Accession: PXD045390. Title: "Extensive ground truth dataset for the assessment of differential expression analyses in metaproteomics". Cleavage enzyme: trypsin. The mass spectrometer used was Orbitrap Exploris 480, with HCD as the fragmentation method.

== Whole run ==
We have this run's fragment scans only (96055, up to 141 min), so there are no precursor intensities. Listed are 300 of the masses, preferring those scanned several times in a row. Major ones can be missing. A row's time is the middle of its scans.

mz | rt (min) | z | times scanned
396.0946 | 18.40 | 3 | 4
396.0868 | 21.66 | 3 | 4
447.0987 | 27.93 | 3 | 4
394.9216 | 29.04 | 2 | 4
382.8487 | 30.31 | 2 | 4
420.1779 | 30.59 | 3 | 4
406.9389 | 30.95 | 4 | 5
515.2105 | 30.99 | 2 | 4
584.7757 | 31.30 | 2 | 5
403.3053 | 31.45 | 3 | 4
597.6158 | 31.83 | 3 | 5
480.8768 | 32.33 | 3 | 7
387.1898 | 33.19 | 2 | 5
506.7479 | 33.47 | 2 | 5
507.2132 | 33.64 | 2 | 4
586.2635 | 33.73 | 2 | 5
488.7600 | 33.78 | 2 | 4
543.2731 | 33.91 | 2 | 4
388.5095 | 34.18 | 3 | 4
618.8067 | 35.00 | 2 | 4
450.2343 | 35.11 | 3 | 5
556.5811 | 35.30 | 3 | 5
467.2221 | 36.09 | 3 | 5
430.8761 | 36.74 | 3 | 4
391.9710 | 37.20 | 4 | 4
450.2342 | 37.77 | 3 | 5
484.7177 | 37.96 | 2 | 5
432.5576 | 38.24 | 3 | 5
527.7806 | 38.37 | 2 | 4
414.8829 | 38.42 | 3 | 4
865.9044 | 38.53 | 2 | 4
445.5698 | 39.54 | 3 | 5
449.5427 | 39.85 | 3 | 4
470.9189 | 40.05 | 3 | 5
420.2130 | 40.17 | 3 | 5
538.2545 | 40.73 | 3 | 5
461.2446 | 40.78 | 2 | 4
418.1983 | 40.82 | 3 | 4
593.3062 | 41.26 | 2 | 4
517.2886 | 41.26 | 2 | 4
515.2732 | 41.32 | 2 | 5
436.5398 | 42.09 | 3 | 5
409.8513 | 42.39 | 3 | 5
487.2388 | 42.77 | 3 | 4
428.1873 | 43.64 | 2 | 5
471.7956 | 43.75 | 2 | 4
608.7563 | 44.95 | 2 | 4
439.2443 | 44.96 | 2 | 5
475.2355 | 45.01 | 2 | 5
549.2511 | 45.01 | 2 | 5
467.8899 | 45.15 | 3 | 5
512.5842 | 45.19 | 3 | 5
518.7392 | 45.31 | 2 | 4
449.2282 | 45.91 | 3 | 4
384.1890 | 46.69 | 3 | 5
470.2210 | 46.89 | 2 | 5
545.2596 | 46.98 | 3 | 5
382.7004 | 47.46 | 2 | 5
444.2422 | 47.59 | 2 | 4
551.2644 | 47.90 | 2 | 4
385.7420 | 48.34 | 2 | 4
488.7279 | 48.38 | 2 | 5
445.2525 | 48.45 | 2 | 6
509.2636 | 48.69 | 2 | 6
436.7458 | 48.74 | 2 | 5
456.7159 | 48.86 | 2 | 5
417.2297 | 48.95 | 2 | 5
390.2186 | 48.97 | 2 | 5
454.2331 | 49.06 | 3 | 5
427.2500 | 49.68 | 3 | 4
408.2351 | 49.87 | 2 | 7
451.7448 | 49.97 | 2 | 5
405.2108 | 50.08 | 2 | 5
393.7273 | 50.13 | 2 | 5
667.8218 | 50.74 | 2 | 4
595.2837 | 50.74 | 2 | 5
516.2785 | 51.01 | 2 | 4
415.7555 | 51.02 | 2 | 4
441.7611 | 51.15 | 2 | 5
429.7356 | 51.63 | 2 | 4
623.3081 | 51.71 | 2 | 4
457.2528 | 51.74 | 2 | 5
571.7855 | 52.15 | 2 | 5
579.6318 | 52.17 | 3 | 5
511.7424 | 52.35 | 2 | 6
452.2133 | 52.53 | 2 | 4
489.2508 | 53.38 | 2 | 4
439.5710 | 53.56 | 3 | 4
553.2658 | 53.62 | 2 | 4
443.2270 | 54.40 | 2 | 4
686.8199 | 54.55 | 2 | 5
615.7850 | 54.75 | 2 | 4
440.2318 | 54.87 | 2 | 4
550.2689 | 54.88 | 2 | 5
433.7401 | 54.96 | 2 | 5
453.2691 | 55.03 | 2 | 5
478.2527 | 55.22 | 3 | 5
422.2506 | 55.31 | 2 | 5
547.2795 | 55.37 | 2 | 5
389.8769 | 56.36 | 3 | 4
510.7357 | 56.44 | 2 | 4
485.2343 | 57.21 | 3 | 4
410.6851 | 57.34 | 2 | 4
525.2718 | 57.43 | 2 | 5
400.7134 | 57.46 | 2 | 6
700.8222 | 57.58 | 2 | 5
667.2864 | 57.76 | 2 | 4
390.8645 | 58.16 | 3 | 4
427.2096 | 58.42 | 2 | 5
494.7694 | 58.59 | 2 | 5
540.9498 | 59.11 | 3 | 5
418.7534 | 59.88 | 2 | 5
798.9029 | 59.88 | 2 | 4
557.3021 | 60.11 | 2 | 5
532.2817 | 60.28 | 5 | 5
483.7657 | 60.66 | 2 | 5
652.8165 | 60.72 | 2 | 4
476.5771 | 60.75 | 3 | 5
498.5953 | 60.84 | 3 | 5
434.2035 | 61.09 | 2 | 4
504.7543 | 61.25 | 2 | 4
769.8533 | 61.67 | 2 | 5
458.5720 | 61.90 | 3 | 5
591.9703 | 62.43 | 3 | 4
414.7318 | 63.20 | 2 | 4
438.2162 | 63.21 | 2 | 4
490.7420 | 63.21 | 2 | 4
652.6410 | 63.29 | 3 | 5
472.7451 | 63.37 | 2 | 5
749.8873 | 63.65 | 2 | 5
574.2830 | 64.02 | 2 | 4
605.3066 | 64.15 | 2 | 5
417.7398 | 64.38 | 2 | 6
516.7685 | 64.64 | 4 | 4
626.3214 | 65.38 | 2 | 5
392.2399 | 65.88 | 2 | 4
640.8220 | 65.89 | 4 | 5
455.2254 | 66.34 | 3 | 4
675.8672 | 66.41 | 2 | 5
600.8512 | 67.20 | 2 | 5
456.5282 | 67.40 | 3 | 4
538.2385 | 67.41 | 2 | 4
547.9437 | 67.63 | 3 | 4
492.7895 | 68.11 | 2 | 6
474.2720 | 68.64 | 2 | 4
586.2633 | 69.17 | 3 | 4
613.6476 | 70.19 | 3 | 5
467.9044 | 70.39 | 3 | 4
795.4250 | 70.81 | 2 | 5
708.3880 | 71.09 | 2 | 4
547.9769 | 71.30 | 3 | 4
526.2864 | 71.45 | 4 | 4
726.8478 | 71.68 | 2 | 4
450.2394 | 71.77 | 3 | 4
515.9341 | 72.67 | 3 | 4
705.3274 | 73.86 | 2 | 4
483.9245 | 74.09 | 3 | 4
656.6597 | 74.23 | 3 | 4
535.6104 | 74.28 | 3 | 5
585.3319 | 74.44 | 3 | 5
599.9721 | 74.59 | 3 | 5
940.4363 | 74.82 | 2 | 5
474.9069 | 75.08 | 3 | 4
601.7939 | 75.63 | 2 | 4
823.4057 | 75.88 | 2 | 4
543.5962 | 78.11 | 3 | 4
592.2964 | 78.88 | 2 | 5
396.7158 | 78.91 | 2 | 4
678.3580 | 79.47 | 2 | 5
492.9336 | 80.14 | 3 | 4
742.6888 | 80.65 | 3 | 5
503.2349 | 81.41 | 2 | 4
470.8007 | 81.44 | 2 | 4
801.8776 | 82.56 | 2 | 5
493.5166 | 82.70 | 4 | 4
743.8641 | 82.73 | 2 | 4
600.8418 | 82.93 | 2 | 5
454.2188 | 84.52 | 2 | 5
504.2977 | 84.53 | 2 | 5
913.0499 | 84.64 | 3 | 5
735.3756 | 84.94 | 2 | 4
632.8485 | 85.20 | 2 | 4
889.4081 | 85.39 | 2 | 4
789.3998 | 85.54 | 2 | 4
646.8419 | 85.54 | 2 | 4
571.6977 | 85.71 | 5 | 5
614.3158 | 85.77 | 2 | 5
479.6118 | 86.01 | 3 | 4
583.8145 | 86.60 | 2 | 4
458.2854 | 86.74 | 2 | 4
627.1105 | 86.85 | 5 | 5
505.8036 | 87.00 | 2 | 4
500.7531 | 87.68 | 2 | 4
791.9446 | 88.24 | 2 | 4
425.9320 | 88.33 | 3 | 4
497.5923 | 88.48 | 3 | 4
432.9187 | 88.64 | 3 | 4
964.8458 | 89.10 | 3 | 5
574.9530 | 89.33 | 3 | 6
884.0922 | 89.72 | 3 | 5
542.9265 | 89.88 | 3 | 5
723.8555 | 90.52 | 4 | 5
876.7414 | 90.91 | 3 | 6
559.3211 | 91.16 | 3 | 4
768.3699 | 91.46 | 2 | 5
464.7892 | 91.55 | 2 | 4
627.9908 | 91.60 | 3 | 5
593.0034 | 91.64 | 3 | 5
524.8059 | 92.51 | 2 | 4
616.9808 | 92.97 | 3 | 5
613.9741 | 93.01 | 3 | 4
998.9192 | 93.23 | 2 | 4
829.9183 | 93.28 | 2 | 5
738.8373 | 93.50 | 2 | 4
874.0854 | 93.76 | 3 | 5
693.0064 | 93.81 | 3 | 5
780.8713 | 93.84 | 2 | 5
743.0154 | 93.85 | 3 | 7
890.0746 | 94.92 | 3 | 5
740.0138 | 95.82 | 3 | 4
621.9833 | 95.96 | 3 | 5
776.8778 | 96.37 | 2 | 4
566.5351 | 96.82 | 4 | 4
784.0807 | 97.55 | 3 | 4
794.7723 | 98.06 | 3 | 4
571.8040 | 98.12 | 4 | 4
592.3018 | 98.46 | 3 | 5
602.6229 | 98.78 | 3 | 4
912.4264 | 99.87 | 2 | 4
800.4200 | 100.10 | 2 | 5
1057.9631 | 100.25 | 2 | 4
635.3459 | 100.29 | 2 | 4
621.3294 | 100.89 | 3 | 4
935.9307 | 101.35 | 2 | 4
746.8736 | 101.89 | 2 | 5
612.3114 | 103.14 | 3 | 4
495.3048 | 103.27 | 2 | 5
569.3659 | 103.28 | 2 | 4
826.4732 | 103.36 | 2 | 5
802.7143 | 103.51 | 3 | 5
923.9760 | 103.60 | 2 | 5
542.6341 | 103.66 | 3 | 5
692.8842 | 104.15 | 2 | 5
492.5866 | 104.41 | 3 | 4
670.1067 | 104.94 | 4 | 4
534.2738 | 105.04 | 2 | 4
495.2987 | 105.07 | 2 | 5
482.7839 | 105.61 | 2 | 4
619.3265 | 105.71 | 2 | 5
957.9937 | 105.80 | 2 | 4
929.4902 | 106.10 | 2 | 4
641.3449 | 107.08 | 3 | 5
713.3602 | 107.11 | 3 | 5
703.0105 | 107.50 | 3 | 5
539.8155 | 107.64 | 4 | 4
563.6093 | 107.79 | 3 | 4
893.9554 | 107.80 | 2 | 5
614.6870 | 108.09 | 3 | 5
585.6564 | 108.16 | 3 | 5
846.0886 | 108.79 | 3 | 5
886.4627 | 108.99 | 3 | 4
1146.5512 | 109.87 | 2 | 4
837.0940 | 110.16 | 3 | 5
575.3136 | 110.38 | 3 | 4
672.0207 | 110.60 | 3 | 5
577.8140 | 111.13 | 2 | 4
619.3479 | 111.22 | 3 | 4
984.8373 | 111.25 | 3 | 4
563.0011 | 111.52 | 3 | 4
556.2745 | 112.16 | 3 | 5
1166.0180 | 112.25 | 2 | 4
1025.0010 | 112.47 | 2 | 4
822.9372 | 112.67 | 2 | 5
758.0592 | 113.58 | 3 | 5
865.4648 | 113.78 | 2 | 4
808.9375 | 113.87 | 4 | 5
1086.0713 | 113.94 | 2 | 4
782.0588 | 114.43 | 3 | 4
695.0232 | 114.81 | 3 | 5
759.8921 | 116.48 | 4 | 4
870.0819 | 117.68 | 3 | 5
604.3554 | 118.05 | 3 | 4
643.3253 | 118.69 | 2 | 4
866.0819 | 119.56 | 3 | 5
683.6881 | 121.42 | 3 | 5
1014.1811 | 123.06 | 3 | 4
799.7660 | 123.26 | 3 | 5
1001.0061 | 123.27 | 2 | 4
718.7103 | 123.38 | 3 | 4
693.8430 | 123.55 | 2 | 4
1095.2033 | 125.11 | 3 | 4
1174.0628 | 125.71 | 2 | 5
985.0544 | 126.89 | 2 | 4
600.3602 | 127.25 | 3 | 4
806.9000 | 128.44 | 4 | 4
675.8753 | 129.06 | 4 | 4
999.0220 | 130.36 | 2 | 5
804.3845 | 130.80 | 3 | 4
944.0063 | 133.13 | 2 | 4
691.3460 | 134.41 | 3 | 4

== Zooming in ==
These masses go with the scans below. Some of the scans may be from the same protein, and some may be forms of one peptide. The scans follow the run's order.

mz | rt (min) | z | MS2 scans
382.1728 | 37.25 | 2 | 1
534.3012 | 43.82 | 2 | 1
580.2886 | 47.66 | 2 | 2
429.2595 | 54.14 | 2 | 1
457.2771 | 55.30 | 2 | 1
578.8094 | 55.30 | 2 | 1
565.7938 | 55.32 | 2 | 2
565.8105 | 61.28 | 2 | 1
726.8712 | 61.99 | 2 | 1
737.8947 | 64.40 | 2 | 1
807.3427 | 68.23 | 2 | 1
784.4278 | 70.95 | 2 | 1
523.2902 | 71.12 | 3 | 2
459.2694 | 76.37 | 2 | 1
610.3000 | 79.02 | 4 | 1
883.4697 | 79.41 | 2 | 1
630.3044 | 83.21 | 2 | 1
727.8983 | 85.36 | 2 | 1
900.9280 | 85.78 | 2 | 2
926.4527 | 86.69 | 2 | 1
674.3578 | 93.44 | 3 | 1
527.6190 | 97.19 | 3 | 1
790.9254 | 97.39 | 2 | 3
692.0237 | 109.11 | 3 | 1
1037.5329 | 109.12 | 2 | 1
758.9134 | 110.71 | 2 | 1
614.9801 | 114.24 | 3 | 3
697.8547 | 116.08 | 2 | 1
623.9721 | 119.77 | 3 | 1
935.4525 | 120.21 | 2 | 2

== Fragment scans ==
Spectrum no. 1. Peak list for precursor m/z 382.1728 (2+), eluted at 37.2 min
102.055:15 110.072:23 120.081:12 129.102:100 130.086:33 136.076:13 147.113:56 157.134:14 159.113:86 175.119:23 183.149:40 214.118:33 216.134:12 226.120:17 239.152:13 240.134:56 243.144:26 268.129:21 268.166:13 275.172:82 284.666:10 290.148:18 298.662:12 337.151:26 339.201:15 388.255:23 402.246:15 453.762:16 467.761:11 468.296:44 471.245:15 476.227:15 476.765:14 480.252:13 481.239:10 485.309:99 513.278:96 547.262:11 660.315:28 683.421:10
Top hit: TEGM[Oxidation]GPR [outside chance, 35%]
Source protein: a variant or close relative of AcrB/AcrD/AcrF RND family transmembrane transporter (RL3269, Q1ME69, Rhizobium johnstonii), if the peptide is right
Peak labels: 102.06: E immonium, 175.12: y1, 476.23: y4
Likely co-fragmented peptide: VREQM[Oxidation]PIGAK [z=3] - 147.11: y1, 275.17: y3, 388.26: y4, 485.31: y5, 513.28: b4, 660.32: b5

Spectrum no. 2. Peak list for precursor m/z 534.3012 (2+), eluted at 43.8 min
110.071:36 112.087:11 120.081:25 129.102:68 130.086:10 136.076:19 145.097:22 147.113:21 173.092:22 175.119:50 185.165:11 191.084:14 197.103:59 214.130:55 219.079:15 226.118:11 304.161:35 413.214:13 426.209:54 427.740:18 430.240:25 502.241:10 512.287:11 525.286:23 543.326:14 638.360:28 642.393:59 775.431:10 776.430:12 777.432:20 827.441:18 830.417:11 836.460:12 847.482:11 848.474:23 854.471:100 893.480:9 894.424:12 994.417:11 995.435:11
Top hit: GRPDVLPTGR [secure, 99%]
Source protein: Cobaltochelatase subunit CobN (cobN, Q1MFF4, Rhizobium johnstonii)
Peak labels: 112.09: R-NH3 immonium, 175.12: y1, 197.10: b2-NH3, 214.13: b2, 413.21: y4-NH3, 426.21: b4, 427.74: y8²⁺, 430.24: y4, 543.33: y5, 638.36: b6, 642.39: y6, 836.46: b8, 854.47: y8, 893.48: b9

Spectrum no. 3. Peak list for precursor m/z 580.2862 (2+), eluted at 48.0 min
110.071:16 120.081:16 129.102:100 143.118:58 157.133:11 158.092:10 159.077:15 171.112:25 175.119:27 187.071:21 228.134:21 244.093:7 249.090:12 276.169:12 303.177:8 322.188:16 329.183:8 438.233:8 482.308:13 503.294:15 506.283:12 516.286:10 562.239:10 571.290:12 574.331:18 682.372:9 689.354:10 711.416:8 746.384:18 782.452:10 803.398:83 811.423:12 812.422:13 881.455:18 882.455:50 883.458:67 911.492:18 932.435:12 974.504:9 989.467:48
Top hit: GLGEGGDASLQR [secure, 99%]
Source protein: Cobaltochelatase subunit CobN (cobN, Q1MFF4, Rhizobium johnstonii)
Peak labels: 143.12: a2, 158.09: y1-NH3, 159.08: AS internal, 171.11: b2, 175.12: y1, 187.07: GE internal, 228.13: b3, 244.09: GEG internal, 303.18: y2, 329.18: SLQ internal, 503.29: y4, 571.29: parent-H2O²⁺, 574.33: y5, 689.35: y6, 746.38: y7, 803.40: y8, 932.44: y9, 989.47: y10
Likely co-fragmented peptide: TM[Oxidation]EAQTPPIR [z=2] - 249.09: b2, 482.31: y4, 711.42: y6, 782.45: y7, 911.49: y8

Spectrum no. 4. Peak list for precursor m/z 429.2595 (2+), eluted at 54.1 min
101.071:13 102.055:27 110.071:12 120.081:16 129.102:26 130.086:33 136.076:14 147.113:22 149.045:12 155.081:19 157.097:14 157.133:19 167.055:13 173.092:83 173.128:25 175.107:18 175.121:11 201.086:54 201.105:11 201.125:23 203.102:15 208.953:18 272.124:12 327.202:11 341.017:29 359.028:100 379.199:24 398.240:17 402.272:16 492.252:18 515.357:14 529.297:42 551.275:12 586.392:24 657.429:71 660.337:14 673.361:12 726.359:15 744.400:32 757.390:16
Top hit: AEAALAAIK [secure, 98%]
Source protein: dTTP/UTP pyrophosphatase (RL0617, Q1MLP2, Rhizobium johnstonii)
Peak labels: 102.06: E immonium, 129.10: y1-H2O, 130.09: y1-NH3, 147.11: y1, 173.09: a2, 201.09: b2, 272.12: b3, 327.20: AALA internal, 402.27: y4, 515.36: y5, 586.39: y6, 657.43: y7

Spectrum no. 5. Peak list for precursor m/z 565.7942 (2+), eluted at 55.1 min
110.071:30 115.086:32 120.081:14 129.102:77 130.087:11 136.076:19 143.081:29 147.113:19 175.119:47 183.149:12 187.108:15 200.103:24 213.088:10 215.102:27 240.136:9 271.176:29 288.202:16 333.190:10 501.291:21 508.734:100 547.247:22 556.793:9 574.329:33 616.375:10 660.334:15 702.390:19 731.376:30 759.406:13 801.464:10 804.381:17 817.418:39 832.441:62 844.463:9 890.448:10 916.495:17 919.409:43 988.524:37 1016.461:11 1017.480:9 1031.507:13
Top hit: VDVDQGALASR [secure, 99%]
Source protein: AcrB/AcrD/AcrF RND family transmembrane transporter (RL3269, Q1ME69, Rhizobium johnstonii)
Peak labels: 175.12: y1, 187.11: a2, 215.10: b2, 333.19: y3, 556.79: parent-H2O²⁺, 574.33: y6, 702.39: y7, 817.42: y8, 916.50: y9, 1031.51: y10

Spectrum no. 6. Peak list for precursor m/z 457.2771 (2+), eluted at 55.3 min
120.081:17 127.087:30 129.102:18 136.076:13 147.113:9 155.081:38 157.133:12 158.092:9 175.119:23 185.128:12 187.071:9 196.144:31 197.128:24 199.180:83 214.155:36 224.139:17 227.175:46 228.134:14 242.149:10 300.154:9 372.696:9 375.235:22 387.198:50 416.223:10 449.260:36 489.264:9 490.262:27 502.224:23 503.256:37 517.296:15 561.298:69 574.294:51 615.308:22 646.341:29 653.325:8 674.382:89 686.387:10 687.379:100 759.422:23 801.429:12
Top hit: LILASGSPR [secure, 98%]
Source protein: dTTP/UTP pyrophosphatase (RL0617, Q1MLP2, Rhizobium johnstonii) (or a close relative)
Peak labels: 158.09: y1-NH3, 175.12: y1, 199.18: a2, 227.18: b2, 416.22: y4, 503.26: y5, 574.29: y6, 687.38: y7
Likely co-fragmented peptide: QIIADVTR [z=2] - 242.15: b2, 375.24: y3, 490.26: y4, 561.30: y5, 674.38: y6

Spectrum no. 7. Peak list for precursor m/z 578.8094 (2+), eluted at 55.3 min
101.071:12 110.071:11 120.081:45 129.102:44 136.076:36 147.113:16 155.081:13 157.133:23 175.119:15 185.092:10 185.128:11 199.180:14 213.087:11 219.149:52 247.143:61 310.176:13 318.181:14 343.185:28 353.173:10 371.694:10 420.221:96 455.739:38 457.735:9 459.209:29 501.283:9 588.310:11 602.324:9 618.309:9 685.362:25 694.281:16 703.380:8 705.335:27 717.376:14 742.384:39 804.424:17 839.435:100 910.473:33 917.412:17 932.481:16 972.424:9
Top hit: FVAPGPSGAPTR [secure, 99%]
Source protein: Cobaltochelatase subunit CobN (cobN, Q1MFF4, Rhizobium johnstonii)
Peak labels: 120.08: F immonium, 155.08: PG internal, 175.12: y1, 185.09: PS internal, 219.15: a2, 247.14: b2, 318.18: b3, 343.19: y7²⁺, 371.69: y8²⁺, 420.22: y9²⁺, 455.74: y10²⁺, 501.28: y5, 588.31: y6, 685.36: y7, 742.38: y8, 839.44: y9, 910.47: y10

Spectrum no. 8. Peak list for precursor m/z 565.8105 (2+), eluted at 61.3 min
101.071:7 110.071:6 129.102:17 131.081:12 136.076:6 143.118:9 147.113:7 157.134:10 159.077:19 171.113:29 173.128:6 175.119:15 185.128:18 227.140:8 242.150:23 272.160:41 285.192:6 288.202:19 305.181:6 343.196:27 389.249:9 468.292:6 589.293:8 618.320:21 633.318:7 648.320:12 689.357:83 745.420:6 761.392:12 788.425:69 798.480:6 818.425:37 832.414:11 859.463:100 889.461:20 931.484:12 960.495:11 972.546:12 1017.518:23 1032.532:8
Top hit: LGAAGLDEVSAK [probable, 90%]
Source protein: Cobaltochelatase subunit CobN (cobN, Q1MFF4, Rhizobium johnstonii)
Peak labels: 129.10: y1-H2O, 143.12: a2, 147.11: y1, 171.11: b2, 242.15: b3, 305.18: y3, 648.32: y6, 818.43: y8, 889.46: y9, 960.50: y10, 1017.52: y11
Likely co-fragmented peptide: SAIAVANDTLR [z=2] - 159.08: b2, 175.12: y1, 272.16: b3, 288.20: y2, 343.20: b4, 389.25: y3, 618.32: y5, 689.36: y6, 788.43: y7, 859.46: y8, 972.55: y9

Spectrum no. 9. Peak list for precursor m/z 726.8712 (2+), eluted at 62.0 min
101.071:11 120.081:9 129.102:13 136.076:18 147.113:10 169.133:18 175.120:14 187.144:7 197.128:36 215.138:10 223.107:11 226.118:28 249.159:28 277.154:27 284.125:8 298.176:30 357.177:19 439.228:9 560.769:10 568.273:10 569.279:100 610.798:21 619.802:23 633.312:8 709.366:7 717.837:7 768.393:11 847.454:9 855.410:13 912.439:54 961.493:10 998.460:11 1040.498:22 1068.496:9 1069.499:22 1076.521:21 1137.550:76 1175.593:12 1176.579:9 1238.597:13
Top hit: LTTPQGSSLEYTR [secure, 99%]
Source protein: AcrB/AcrD/AcrF RND family transmembrane transporter (RL3269, Q1ME69, Rhizobium johnstonii)
Peak labels: 101.07: Q immonium, 136.08: Y immonium, 175.12: y1, 187.14: a2, 197.13: b2-H2O, 215.14: b2, 226.12: PQ internal, 298.18: b3-H2O, 439.23: y3, 560.77: y10-NH3²⁺, 568.27: y4, 569.28: y10²⁺, 610.80: y11-H2O²⁺, 619.80: y11²⁺, 768.39: y6, 855.41: y7, 912.44: y8, 1040.50: y9, 1137.55: y10, 1238.60: y11
Likely co-fragmented peptide: LYVDGGPSTTGTVGK [z=2] - 147.11: y1, 277.15: b2, 847.45: y9, 961.49: y11, 1076.52: y12, 1175.59: y13

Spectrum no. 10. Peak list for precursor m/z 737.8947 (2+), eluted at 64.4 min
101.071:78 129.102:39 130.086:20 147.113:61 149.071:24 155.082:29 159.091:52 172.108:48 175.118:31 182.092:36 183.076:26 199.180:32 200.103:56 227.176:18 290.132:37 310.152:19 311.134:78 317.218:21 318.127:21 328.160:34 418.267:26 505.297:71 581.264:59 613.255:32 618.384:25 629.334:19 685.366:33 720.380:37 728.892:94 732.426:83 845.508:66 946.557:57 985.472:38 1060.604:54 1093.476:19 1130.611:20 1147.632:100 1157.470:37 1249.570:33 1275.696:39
Top hit: QAQSNTLNISTGIK [secure, 99%]
Source protein: AcrB/AcrD/AcrF RND family transmembrane transporter (RL3269, Q1ME69, Rhizobium johnstonii)
Peak labels: 101.07: a1, 129.10: y1-H2O, 130.09: y1-NH3, 147.11: y1, 172.11: a2, 182.09: b2-H2O, 183.08: b2-NH3, 200.10: b2, 310.15: b3-H2O, 311.13: b3-NH3, 317.22: y3, 328.16: b3, 418.27: y4, 505.30: y5, 613.26: b6-NH3, 618.38: y6, 728.89: parent-H2O²⁺, 732.43: y7, 845.51: y8, 946.56: y9, 1060.60: y10, 1130.61: y11-NH3, 1147.63: y11, 1275.70: y12

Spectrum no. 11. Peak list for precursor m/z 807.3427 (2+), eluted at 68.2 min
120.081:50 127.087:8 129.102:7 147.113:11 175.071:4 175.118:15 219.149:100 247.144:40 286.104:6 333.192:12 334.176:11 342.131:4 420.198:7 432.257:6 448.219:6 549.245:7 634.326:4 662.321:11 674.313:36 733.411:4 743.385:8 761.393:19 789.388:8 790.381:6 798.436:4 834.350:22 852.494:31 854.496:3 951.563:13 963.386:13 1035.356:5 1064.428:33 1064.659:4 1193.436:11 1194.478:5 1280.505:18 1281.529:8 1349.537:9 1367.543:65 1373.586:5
Top hit: FVSSETEC[Carbamidomethyl]PEDWK [secure, 99%]
Source protein: Cobaltochelatase subunit CobN (cobN, Q1MFF4, Rhizobium johnstonii)
Peak labels: 120.08: F immonium, 129.10: y1-H2O, 147.11: y1, 175.07: SS internal, 219.15: a2, 247.14: b2, 333.19: y2, 334.18: b3, 342.13: PED internal, 448.22: y3, 674.31: y5, 834.35: y6, 963.39: y7, 1064.43: y8, 1280.51: y10, 1349.54: y11-H2O, 1367.54: y11

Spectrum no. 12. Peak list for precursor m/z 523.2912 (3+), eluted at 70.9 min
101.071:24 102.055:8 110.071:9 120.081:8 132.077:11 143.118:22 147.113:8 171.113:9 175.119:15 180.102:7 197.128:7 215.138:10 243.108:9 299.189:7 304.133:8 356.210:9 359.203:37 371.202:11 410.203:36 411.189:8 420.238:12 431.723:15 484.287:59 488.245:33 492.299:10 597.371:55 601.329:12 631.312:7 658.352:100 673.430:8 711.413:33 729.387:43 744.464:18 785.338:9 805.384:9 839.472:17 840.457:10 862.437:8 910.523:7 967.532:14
Top hit: RVDLLNQAGIEPSR [secure, 99%]
Source protein: dTTP/UTP pyrophosphatase (RL0617, Q1MLP2, Rhizobium johnstonii)
Peak labels: 101.07: Q immonium, 102.06: E immonium, 120.08: b2-NH3²⁺, 143.12: GI-CO internal, 171.11: GI internal, 175.12: y1, 243.11: NQ internal, 299.19: b5²⁺, 356.21: b6²⁺, 359.20: y3, 371.20: b3, 420.24: b7²⁺, 484.29: b4, 488.25: y4, 597.37: b5, 601.33: y5, 658.35: y6, 711.41: b6, 729.39: y7, 839.47: b7, 967.53: b9

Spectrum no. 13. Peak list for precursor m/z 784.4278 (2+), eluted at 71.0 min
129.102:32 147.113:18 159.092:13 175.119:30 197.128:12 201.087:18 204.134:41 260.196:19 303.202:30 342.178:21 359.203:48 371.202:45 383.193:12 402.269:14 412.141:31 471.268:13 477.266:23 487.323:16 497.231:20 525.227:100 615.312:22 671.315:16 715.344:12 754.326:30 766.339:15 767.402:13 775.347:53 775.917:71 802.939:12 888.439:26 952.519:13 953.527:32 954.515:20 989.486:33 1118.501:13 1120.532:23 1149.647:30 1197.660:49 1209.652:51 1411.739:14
Same neutral mass as scan 12, at another charge and at about the same time. The peaks in common include scan 12's b3, y1 and y3.
Top hit: RVDLLNQAGIEPSR [probable, 90%]
Source protein: dTTP/UTP pyrophosphatase (RL0617, Q1MLP2, Rhizobium johnstonii)
Peak labels: 175.12: y1, 342.18: y3-NH3, 359.20: y3, 371.20: b3, 775.92: parent-NH3²⁺, 1197.66: y11, 1209.65: b11, 1411.74: y13

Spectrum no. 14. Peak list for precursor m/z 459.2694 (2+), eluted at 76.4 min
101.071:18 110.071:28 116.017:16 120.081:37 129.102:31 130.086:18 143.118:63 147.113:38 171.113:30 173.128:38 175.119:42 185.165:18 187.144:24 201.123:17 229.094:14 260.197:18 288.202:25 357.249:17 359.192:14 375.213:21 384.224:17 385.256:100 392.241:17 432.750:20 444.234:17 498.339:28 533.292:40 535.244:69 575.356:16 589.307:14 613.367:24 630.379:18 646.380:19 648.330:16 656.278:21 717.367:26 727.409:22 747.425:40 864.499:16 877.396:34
Top hit: GLTIGDLTK [secure, 98%]
Source protein: AcrB/AcrD/AcrF RND family transmembrane transporter (RL3269, Q1ME69, Rhizobium johnstonii)
Peak labels: 129.10: y1-H2O, 130.09: y1-NH3, 143.12: a2, 147.11: y1, 171.11: b2, 533.29: y5, 646.38: y6, 747.43: y7
Likely co-fragmented peptide: RFAC[Carbamidomethyl]INDLPIR [z=3] - 175.12: y1, 288.20: y2, 375.21: b3, 385.26: y3, 498.34: y4, 535.24: b4, 613.37: y5, 648.33: b5, 727.41: y6, 877.40: b7

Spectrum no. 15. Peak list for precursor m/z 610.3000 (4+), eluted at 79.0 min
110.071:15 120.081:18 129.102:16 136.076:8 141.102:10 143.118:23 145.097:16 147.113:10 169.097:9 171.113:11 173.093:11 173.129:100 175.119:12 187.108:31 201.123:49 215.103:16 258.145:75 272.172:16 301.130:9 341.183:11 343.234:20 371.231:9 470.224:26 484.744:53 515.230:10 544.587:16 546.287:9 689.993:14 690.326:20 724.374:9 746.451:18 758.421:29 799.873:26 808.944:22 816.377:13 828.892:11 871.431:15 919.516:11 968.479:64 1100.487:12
Top hit: SLGLPDKEPFEDAAPSTHEIER [probable, 90%]
Source protein: Cobaltochelatase subunit CobN (cobN, Q1MFF4, Rhizobium johnstonii)
Peak labels: 110.07: H immonium, 120.08: F immonium, 141.10: AP-CO internal, 143.12: LG-CO internal, 169.10: AP internal, 171.11: LG internal, 173.13: a2, 175.12: y1, 201.12: b2, 258.15: b3, 341.18: PDK internal, 343.23: a4, 371.23: b4, 470.22: PDKE internal, 484.74: y8²⁺, 546.29: y4, 689.99: y18³⁺, 690.33: y18³⁺ 13C, 799.87: y14²⁺, 871.43: y7, 968.48: y8

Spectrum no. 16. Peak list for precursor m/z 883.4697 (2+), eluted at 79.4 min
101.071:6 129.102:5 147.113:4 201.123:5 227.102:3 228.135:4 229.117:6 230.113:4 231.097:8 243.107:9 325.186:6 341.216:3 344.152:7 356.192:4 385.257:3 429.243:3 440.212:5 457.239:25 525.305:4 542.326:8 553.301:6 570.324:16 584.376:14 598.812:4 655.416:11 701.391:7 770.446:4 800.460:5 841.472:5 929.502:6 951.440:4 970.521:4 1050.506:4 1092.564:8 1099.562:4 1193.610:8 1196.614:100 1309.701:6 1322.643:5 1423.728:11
Top hit: ITQNLPEEADAPQIVK [secure, 99%]
Source protein: AcrB/AcrD/AcrF RND family transmembrane transporter (RL3269, Q1ME69, Rhizobium johnstonii)
Peak labels: 101.07: Q immonium, 129.10: y1-H2O, 147.11: y1, 227.10: PE internal, 228.14: NL internal, 230.11: TQ internal, 243.11: QN internal, 325.19: b3-H2O, 341.22: QIV internal, 356.19: QNL internal, 429.24: a4, 440.21: b4-NH3, 457.24: b4, 542.33: a5, 553.30: b5-NH3, 570.32: b5, 584.38: y5, 598.81: y11²⁺, 655.42: y6, 770.45: y7, 841.47: y8, 970.52: y9, 1099.56: y10, 1196.61: y11, 1309.70: y12, 1423.73: y13

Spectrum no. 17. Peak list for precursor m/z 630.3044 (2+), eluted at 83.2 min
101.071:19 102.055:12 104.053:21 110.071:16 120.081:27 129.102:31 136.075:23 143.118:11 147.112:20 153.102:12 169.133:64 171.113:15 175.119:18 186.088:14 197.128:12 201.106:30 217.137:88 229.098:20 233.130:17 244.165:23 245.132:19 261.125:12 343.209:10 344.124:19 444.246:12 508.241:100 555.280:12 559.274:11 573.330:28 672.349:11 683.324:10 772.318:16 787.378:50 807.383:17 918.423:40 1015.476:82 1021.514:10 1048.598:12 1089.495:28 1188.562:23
Top hit: LMPMDIDEAPK [secure, 99%]
Source protein: dTTP/UTP pyrophosphatase (RL0617, Q1MLP2, Rhizobium johnstonii)
Peak labels: 102.06: E immonium, 104.05: M immonium, 129.10: y1-H2O, 147.11: y1, 217.14: a2, 244.17: y2, 245.13: b2, 344.12: PMD internal, 444.25: y4, 508.24: y9²⁺, 559.27: y5, 672.35: y6, 683.32: b6-H2O, 787.38: y7, 918.42: y8, 1015.48: y9

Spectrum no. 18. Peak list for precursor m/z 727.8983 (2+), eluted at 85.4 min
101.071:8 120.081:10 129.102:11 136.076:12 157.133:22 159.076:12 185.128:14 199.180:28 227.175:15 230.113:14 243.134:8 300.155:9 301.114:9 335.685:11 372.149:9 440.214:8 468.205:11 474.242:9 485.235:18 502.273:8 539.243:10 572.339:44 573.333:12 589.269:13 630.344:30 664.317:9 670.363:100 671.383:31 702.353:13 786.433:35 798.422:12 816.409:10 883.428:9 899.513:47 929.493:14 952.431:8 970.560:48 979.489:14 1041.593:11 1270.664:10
Top hit: ALDNAALDVPAGSLK [secure, 99%]
Source protein: AcrB/AcrD/AcrF RND family transmembrane transporter (RL3269, Q1ME69, Rhizobium johnstonii)
Peak labels: 129.10: y1-H2O, 157.13: a2, 185.13: b2, 300.16: b3, 301.11: DNA internal, 372.15: DNAA internal, 468.21: b5-NH3, 485.24: b5, 539.24: b6-NH3, 572.34: y6, 786.43: y8, 899.51: y9, 970.56: y10, 1041.59: y11, 1270.66: y13
Likely co-fragmented peptide: SAAPQEDALSLAETQPAGNVGR [z=3] - 159.08: b2, 230.11: b3, 502.27: y5, 670.36: y7, 798.42: y8

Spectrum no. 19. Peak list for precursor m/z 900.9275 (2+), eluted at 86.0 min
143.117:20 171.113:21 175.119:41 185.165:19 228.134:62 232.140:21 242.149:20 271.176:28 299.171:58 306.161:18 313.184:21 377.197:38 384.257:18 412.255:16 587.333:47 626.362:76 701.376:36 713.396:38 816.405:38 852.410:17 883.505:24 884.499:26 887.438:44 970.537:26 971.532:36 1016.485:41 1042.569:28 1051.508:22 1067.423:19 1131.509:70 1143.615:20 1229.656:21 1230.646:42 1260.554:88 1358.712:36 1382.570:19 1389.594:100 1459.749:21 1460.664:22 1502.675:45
Top hit: AVGALEEDEADNPIAMR [secure, 99%]
Source protein: Cobaltochelatase subunit CobN (cobN, Q1MFF4, Rhizobium johnstonii)
Peak labels: 143.12: a2, 171.11: b2, 175.12: y1, 228.13: b3, 242.15: GAL internal, 271.18: a4, 299.17: b4, 306.16: y2, 377.20: y3, 384.26: a5, 412.26: b5, 587.33: y5, 701.38: y6, 816.41: y7, 887.44: y8, 1016.49: y9, 1131.51: y10, 1260.55: y11, 1389.59: y12, 1502.68: y13

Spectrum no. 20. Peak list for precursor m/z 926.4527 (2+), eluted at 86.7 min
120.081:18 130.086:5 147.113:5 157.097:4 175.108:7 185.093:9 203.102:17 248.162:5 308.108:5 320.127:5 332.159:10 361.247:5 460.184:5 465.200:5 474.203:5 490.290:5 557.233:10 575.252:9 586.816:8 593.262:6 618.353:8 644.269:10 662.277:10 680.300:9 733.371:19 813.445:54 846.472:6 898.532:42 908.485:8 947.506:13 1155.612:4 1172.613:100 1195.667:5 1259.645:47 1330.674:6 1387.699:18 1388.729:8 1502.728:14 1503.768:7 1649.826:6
Top hit: TTFDGASPQTIDQELTK [secure, 99%]
Source protein: AcrB/AcrD/AcrF RND family transmembrane transporter (RL3269, Q1ME69, Rhizobium johnstonii)
Peak labels: 120.08: F immonium, 130.09: y1-NH3, 147.11: y1, 175.11: a2, 185.09: b2-H2O, 203.10: b2, 248.16: y2, 320.13: FDG internal, 332.16: b3-H2O, 361.25: y3, 465.20: b4, 490.29: y4, 575.25: b6-H2O, 586.82: y10²⁺, 593.26: b6, 618.35: y5, 662.28: b7-H2O, 680.30: b7, 733.37: y6, 846.47: y7, 947.51: y8, 1155.61: y10-NH3, 1172.61: y10, 1259.65: y11, 1330.67: y12, 1387.70: y13, 1502.73: y14, 1649.83: y15

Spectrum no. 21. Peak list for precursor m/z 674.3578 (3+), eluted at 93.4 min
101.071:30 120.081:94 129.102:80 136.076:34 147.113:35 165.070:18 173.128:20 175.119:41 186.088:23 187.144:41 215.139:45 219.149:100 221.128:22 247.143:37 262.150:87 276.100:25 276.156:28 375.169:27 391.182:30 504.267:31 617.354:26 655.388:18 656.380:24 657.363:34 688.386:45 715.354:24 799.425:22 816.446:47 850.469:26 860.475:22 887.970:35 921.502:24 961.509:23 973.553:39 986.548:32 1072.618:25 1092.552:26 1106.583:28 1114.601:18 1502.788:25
Top hit: VFGSKPGAYGAGLQALIDEK [secure, 99%]
Source protein: Cobaltochelatase subunit CobN (cobN, Q1MFF4, Rhizobium johnstonii)
Peak labels: 101.07: Q immonium, 120.08: F immonium, 129.10: y1-H2O, 136.08: Y immonium, 147.11: y1, 186.09: GAG internal, 219.15: a2, 247.14: b2, 276.16: y2, 391.18: y3, 504.27: y4, 617.35: y5, 688.39: y6, 799.43: y7-NH3, 816.45: y7, 887.97: y18²⁺, 961.51: y19²⁺, 986.55: y9, 1092.55: b12, 1114.60: y11, 1502.79: y15

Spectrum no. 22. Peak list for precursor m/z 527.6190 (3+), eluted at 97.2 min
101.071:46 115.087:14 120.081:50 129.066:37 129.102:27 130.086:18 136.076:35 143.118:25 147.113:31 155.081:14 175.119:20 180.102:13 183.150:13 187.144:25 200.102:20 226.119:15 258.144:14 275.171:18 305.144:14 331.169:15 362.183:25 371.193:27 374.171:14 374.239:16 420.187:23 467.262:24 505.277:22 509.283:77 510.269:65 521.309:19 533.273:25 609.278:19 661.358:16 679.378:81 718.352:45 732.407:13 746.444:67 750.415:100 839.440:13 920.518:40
Top hit: AGAYGIQGLAGTFVQK [secure, 99%]
Source protein: dTTP/UTP pyrophosphatase (RL0617, Q1MLP2, Rhizobium johnstonii)
Peak labels: 101.07: a2, 120.08: F immonium, 129.07: b2, 129.10: y1-H2O, 130.09: y1-NH3, 136.08: Y immonium, 147.11: y1, 200.10: b3, 258.14: y2-NH3, 275.17: y2, 374.24: y3, 420.19: b5, 505.28: a6, 521.31: y4, 533.27: b6, 679.38: y6, 718.35: b8, 732.41: y7-H2O, 750.42: y7, 920.52: y9

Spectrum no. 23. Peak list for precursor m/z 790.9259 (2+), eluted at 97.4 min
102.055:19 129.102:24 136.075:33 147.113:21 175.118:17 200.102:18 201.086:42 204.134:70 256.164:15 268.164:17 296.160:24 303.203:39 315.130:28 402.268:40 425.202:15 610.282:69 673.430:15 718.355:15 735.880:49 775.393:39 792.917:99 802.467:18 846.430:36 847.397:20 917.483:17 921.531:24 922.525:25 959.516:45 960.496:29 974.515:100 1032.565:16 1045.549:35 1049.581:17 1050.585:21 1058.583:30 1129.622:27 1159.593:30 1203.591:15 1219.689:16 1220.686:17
The same neutral mass as scan 22, at another charge and at about the same time. Shared peaks include that scan's b3, b8 and y1.
Top hit: AGAYGIQGLAGTFVQK [uncertain, 60%]
Source protein: dTTP/UTP pyrophosphatase (RL0617, Q1MLP2, Rhizobium johnstonii), if the peptide is right
Peak labels: 129.10: y1-H2O, 136.08: Y immonium, 147.11: y1, 200.10: b3, 718.36: b8

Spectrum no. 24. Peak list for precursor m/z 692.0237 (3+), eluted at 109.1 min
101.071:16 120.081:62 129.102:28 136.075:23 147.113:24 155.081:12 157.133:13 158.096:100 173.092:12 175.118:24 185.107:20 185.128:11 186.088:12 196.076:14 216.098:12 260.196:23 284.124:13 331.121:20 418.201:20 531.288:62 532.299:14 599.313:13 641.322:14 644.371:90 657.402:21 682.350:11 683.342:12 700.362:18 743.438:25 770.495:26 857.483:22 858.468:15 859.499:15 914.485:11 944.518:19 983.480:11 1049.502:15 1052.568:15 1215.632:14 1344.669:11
Top hit: ATANLQTPADFSNVILQDR [secure, 99%]
Source protein: AcrB/AcrD/AcrF RND family transmembrane transporter (RL3269, Q1ME69, Rhizobium johnstonii)
Peak labels: 101.07: Q immonium, 120.08: F immonium, 155.08: b2-H2O, 173.09: b2, 175.12: y1, 186.09: AN internal, 284.12: PAD internal, 418.20: y3, 531.29: y4, 599.31: b6, 644.37: y5, 682.35: b7-H2O, 700.36: b7, 743.44: y6, 857.48: y7, 944.52: y8, 983.48: b10

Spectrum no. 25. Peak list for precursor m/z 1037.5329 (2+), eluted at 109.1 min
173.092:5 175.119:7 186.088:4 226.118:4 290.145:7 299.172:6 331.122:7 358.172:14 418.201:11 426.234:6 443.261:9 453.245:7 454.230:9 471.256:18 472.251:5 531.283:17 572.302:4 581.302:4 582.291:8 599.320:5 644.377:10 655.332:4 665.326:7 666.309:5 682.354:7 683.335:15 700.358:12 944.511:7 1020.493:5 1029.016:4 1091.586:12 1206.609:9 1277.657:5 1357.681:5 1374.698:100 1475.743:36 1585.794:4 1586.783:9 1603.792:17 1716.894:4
The same neutral mass as scan 24, at another charge and at about the same time. Shared peaks include that scan's b2, b6, b7, y1, y3, y4, y5 and y8.
Top hit: ATANLQTPADFSNVILQDR [secure, 99%]
Source protein: AcrB/AcrD/AcrF RND family transmembrane transporter (RL3269, Q1ME69, Rhizobium johnstonii)
Peak labels: 173.09: b2, 175.12: y1, 186.09: AN internal, 226.12: b3-H2O, 290.15: y2, 299.17: ANL internal, 358.17: b4, 418.20: y3, 443.26: a5, 453.25: b5-H2O, 454.23: b5-NH3, 471.26: b5, 531.28: y4, 581.30: b6-H2O, 582.29: b6-NH3, 599.32: b6, 644.38: y5, 682.35: b7-H2O, 683.34: b7-NH3, 700.36: b7, 944.51: y8, 1029.02: parent-NH3²⁺, 1091.59: y9, 1206.61: y10, 1277.66: y11, 1357.68: y12-NH3, 1374.70: y12, 1475.74: y13, 1585.79: y14-H2O, 1586.78: y14-NH3, 1603.79: y14, 1716.89: y15

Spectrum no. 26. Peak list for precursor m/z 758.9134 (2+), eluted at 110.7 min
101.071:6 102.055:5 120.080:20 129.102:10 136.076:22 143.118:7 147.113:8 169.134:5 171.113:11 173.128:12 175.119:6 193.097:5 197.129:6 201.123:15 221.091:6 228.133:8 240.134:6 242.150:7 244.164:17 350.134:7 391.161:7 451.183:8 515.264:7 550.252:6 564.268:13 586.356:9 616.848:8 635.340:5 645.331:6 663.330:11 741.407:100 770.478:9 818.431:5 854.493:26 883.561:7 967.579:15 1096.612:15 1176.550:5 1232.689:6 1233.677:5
Top hit: VTGYEIIPPAMLGR [probable, 90%]
Source protein: Cobaltochelatase subunit CobN (cobN, Q1MFF4, Rhizobium johnstonii)
Peak labels: 102.06: E immonium, 136.08: Y immonium, 143.12: LG-CO internal, 171.11: LG internal, 173.13: a2, 175.12: y1, 193.10: GY-CO internal, 201.12: b2, 221.09: GY internal, 240.13: b3-H2O, 350.13: GYE internal, 451.18: TGYE internal, 550.25: b5, 635.34: a6, 645.33: b6-H2O, 663.33: b6, 741.41: y7, 854.49: y8, 967.58: y9, 1096.61: y10

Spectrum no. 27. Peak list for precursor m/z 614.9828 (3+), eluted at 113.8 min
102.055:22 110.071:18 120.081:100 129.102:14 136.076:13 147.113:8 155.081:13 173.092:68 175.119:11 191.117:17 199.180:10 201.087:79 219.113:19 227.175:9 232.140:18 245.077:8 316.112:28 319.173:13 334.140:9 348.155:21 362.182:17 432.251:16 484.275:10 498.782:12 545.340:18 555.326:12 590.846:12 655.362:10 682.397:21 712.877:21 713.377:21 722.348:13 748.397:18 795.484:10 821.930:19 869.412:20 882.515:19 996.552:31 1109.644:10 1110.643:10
Top hit: AEFADEALNSLHLLSGR [secure, 99%]
Source protein: dTTP/UTP pyrophosphatase (RL0617, Q1MLP2, Rhizobium johnstonii)
Peak labels: 102.06: E immonium, 110.07: H immonium, 120.08: F immonium, 173.09: a2, 175.12: y1, 191.12: FA-CO internal, 199.18: LL-CO internal, 201.09: b2, 219.11: FA internal, 227.18: LL internal, 232.14: y2, 245.08: DE internal, 316.11: ADE internal, 319.17: y3, 334.14: FAD internal, 348.16: b3, 432.25: y4, 498.78: y9²⁺, 545.34: y5, 555.33: y10²⁺, 590.85: y11²⁺, 655.36: y12²⁺, 682.40: y6, 712.88: y13²⁺, 713.38: y13²⁺ 13C, 748.40: y14²⁺, 795.48: y7, 821.93: y15²⁺, 882.52: y8, 996.55: y9, 1109.64: y10, 1110.64: y10 13C

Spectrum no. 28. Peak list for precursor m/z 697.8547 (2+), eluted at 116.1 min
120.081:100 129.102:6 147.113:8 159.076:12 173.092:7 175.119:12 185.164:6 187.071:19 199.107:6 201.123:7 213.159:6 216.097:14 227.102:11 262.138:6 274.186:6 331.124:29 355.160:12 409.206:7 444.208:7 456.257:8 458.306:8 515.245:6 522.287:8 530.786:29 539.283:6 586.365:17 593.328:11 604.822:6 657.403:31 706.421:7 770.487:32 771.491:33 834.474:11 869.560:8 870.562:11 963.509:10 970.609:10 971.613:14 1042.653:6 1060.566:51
Top hit: DAFPEQIALFDK isolated at M+1 [secure, 99%]
Source protein: Cobaltochelatase subunit CobN (cobN, Q1MFF4, Rhizobium johnstonii)
Peak labels: 120.08: F immonium, 129.10: y1-H2O, 147.11: y1, 159.08: a2, 187.07: b2, 199.11: PE-CO internal, 227.10: PE internal, 262.14: y2, 355.16: PEQ internal, 409.21: y3, 522.29: y4, 530.79: y9²⁺, 539.28: PEQIA internal, 593.33: y5, 706.42: y6, 834.47: y7, 963.51: y8, 1060.57: y9

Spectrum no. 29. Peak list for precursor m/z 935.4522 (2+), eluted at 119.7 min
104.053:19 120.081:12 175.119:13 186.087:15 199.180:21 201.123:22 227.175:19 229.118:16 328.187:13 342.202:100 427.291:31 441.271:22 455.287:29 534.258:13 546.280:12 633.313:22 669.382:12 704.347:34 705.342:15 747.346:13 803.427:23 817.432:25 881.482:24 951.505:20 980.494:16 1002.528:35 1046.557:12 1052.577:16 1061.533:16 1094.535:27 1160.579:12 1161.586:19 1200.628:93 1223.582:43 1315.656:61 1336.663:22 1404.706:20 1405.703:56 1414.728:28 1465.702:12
Top hit: LSGFEIENYLASGQWR [probable, 90%]
Source protein: dTTP/UTP pyrophosphatase (RL0617, Q1MLP2, Rhizobium johnstonii)
Peak labels: 120.08: F immonium, 175.12: y1, 201.12: b2, 534.26: b5, 546.28: y4, 633.31: y5, 704.35: y6, 817.43: y7, 980.49: y8, 1094.54: y9, 1223.58: y10, 1336.66: y11, 1465.70: y12
Likely co-fragmented peptide: LLDIVDPTPQTVDALMK [z=2] - 227.18: b2, 342.20: b3, 455.29: b4, 669.38: b6, 1002.53: y9, 1200.63: y11, 1315.66: y12, 1414.73: y13

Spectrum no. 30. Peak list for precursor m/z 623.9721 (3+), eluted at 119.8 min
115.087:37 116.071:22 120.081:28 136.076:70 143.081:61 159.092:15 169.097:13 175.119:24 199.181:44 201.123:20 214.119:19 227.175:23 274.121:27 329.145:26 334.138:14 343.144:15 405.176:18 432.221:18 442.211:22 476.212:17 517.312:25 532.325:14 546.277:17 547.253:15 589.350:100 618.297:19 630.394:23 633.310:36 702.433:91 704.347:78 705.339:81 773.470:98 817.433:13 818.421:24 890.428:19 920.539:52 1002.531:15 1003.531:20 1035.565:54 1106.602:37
Same neutral mass as scan 29, at another charge and at about the same time. Shared peaks include scan 29's b2, y1, y4, y5, y6 and y7.
Top hit: LSGFEIENYLASGQWR [probable, 90%]
Source protein: dTTP/UTP pyrophosphatase (RL0617, Q1MLP2, Rhizobium johnstonii)
Peak labels: 120.08: F immonium, 136.08: Y immonium, 159.09: W immonium, 175.12: y1, 201.12: b2, 334.14: GFE internal, 546.28: y4, 618.30: parent-NH3³⁺, 633.31: y5, 704.35: y6, 817.43: y7, 890.43: b8
Likely co-fragmented peptide: AAADFALGMLLR [z=2] - 143.08: b2, 214.12: b3, 329.15: b4, 476.21: b5, 532.33: y4, 547.25: b6, 589.35: y5, 702.43: y6, 773.47: y7, 920.54: y8, 1035.57: y9, 1106.60: y10

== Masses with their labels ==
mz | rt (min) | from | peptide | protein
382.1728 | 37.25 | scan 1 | TEGM[Oxidation]GPR (only a guess) | a variant or close relative of AcrB/AcrD/AcrF RND family transmembrane transporter (Q1ME69), if the peptide is right
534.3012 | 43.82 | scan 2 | GRPDVLPTGR | cobN
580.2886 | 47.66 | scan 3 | GLGEGGDASLQR | cobN
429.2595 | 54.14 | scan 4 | AEAALAAIK | RL0617
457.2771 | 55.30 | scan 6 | LILASGSPR | RL0617 (or a close relative)
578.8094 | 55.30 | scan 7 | FVAPGPSGAPTR | cobN
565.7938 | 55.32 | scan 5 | VDVDQGALASR | AcrB/AcrD/AcrF RND family transmembrane transporter (Q1ME69)
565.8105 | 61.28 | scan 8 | LGAAGLDEVSAK | cobN
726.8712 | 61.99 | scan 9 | LTTPQGSSLEYTR | AcrB/AcrD/AcrF RND family transmembrane transporter (Q1ME69)
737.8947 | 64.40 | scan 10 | QAQSNTLNISTGIK | AcrB/AcrD/AcrF RND family transmembrane transporter (Q1ME69)
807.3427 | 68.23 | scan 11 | FVSSETEC[Carbamidomethyl]PEDWK | cobN
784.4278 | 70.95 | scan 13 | RVDLLNQAGIEPSR | RL0617
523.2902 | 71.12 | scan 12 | RVDLLNQAGIEPSR | RL0617
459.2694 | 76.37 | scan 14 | GLTIGDLTK | AcrB/AcrD/AcrF RND family transmembrane transporter (Q1ME69)
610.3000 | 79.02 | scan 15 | SLGLPDKEPFEDAAPSTHEIER | cobN
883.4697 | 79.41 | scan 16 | ITQNLPEEADAPQIVK | AcrB/AcrD/AcrF RND family transmembrane transporter (Q1ME69)
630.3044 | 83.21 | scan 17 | LMPMDIDEAPK | RL0617
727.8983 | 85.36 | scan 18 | ALDNAALDVPAGSLK | AcrB/AcrD/AcrF RND family transmembrane transporter (Q1ME69)
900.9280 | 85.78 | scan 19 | AVGALEEDEADNPIAMR | cobN
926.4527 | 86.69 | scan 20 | TTFDGASPQTIDQELTK | AcrB/AcrD/AcrF RND family transmembrane transporter (Q1ME69)
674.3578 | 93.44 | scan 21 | VFGSKPGAYGAGLQALIDEK | cobN
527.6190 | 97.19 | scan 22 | AGAYGIQGLAGTFVQK | RL0617
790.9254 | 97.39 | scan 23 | AGAYGIQGLAGTFVQK (uncertain) | RL0617, if the peptide is right
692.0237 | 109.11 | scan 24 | ATANLQTPADFSNVILQDR | AcrB/AcrD/AcrF RND family transmembrane transporter (Q1ME69)
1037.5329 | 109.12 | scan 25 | ATANLQTPADFSNVILQDR | AcrB/AcrD/AcrF RND family transmembrane transporter (Q1ME69)
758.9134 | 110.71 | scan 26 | VTGYEIIPPAMLGR | cobN
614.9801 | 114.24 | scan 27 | AEFADEALNSLHLLSGR | RL0617
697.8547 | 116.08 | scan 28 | DAFPEQIALFDK isolated at M+1 | cobN
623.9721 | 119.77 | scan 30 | LSGFEIENYLASGQWR | RL0617
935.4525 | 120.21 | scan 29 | LSGFEIENYLASGQWR | RL0617

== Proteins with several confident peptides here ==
- Scans 2, 3, 7, 8, 11, 15, 19, 21, 26 and 28: 10 peptides of Cobaltochelatase subunit CobN (cobN, Q1MFF4, Rhizobium johnstonii). These scans cover residues 791-802, 835-856, 924-936, 972-993, 1071-1084, 1099-1110, 1114-1130, 1138-1149 and 1156-1175 of its 1388 residues.
- Scans 4, 6, 12, 13, 17, 22, 27, 29 and 30: 7 peptides of dTTP/UTP pyrophosphatase (RL0617, Q1MLP2, Rhizobium johnstonii). These scans cover residues 7-40, 57-65, 92-108, 139-154 and 157-172 of its 206 residues. 1 of the peptides could also come from a close relative. Scan 23 may belong here too.
- Scans 5, 9, 10, 14, 16, 18, 20, 24 and 25: 8 peptides of AcrB/AcrD/AcrF RND family transmembrane transporter (RL3269, Q1ME69, Rhizobium johnstonii). These scans cover residues 63-79, 129-144, 200-234, 244-262, 297-310 and 570-582 of its 1051 residues. Scan 1 may belong here too.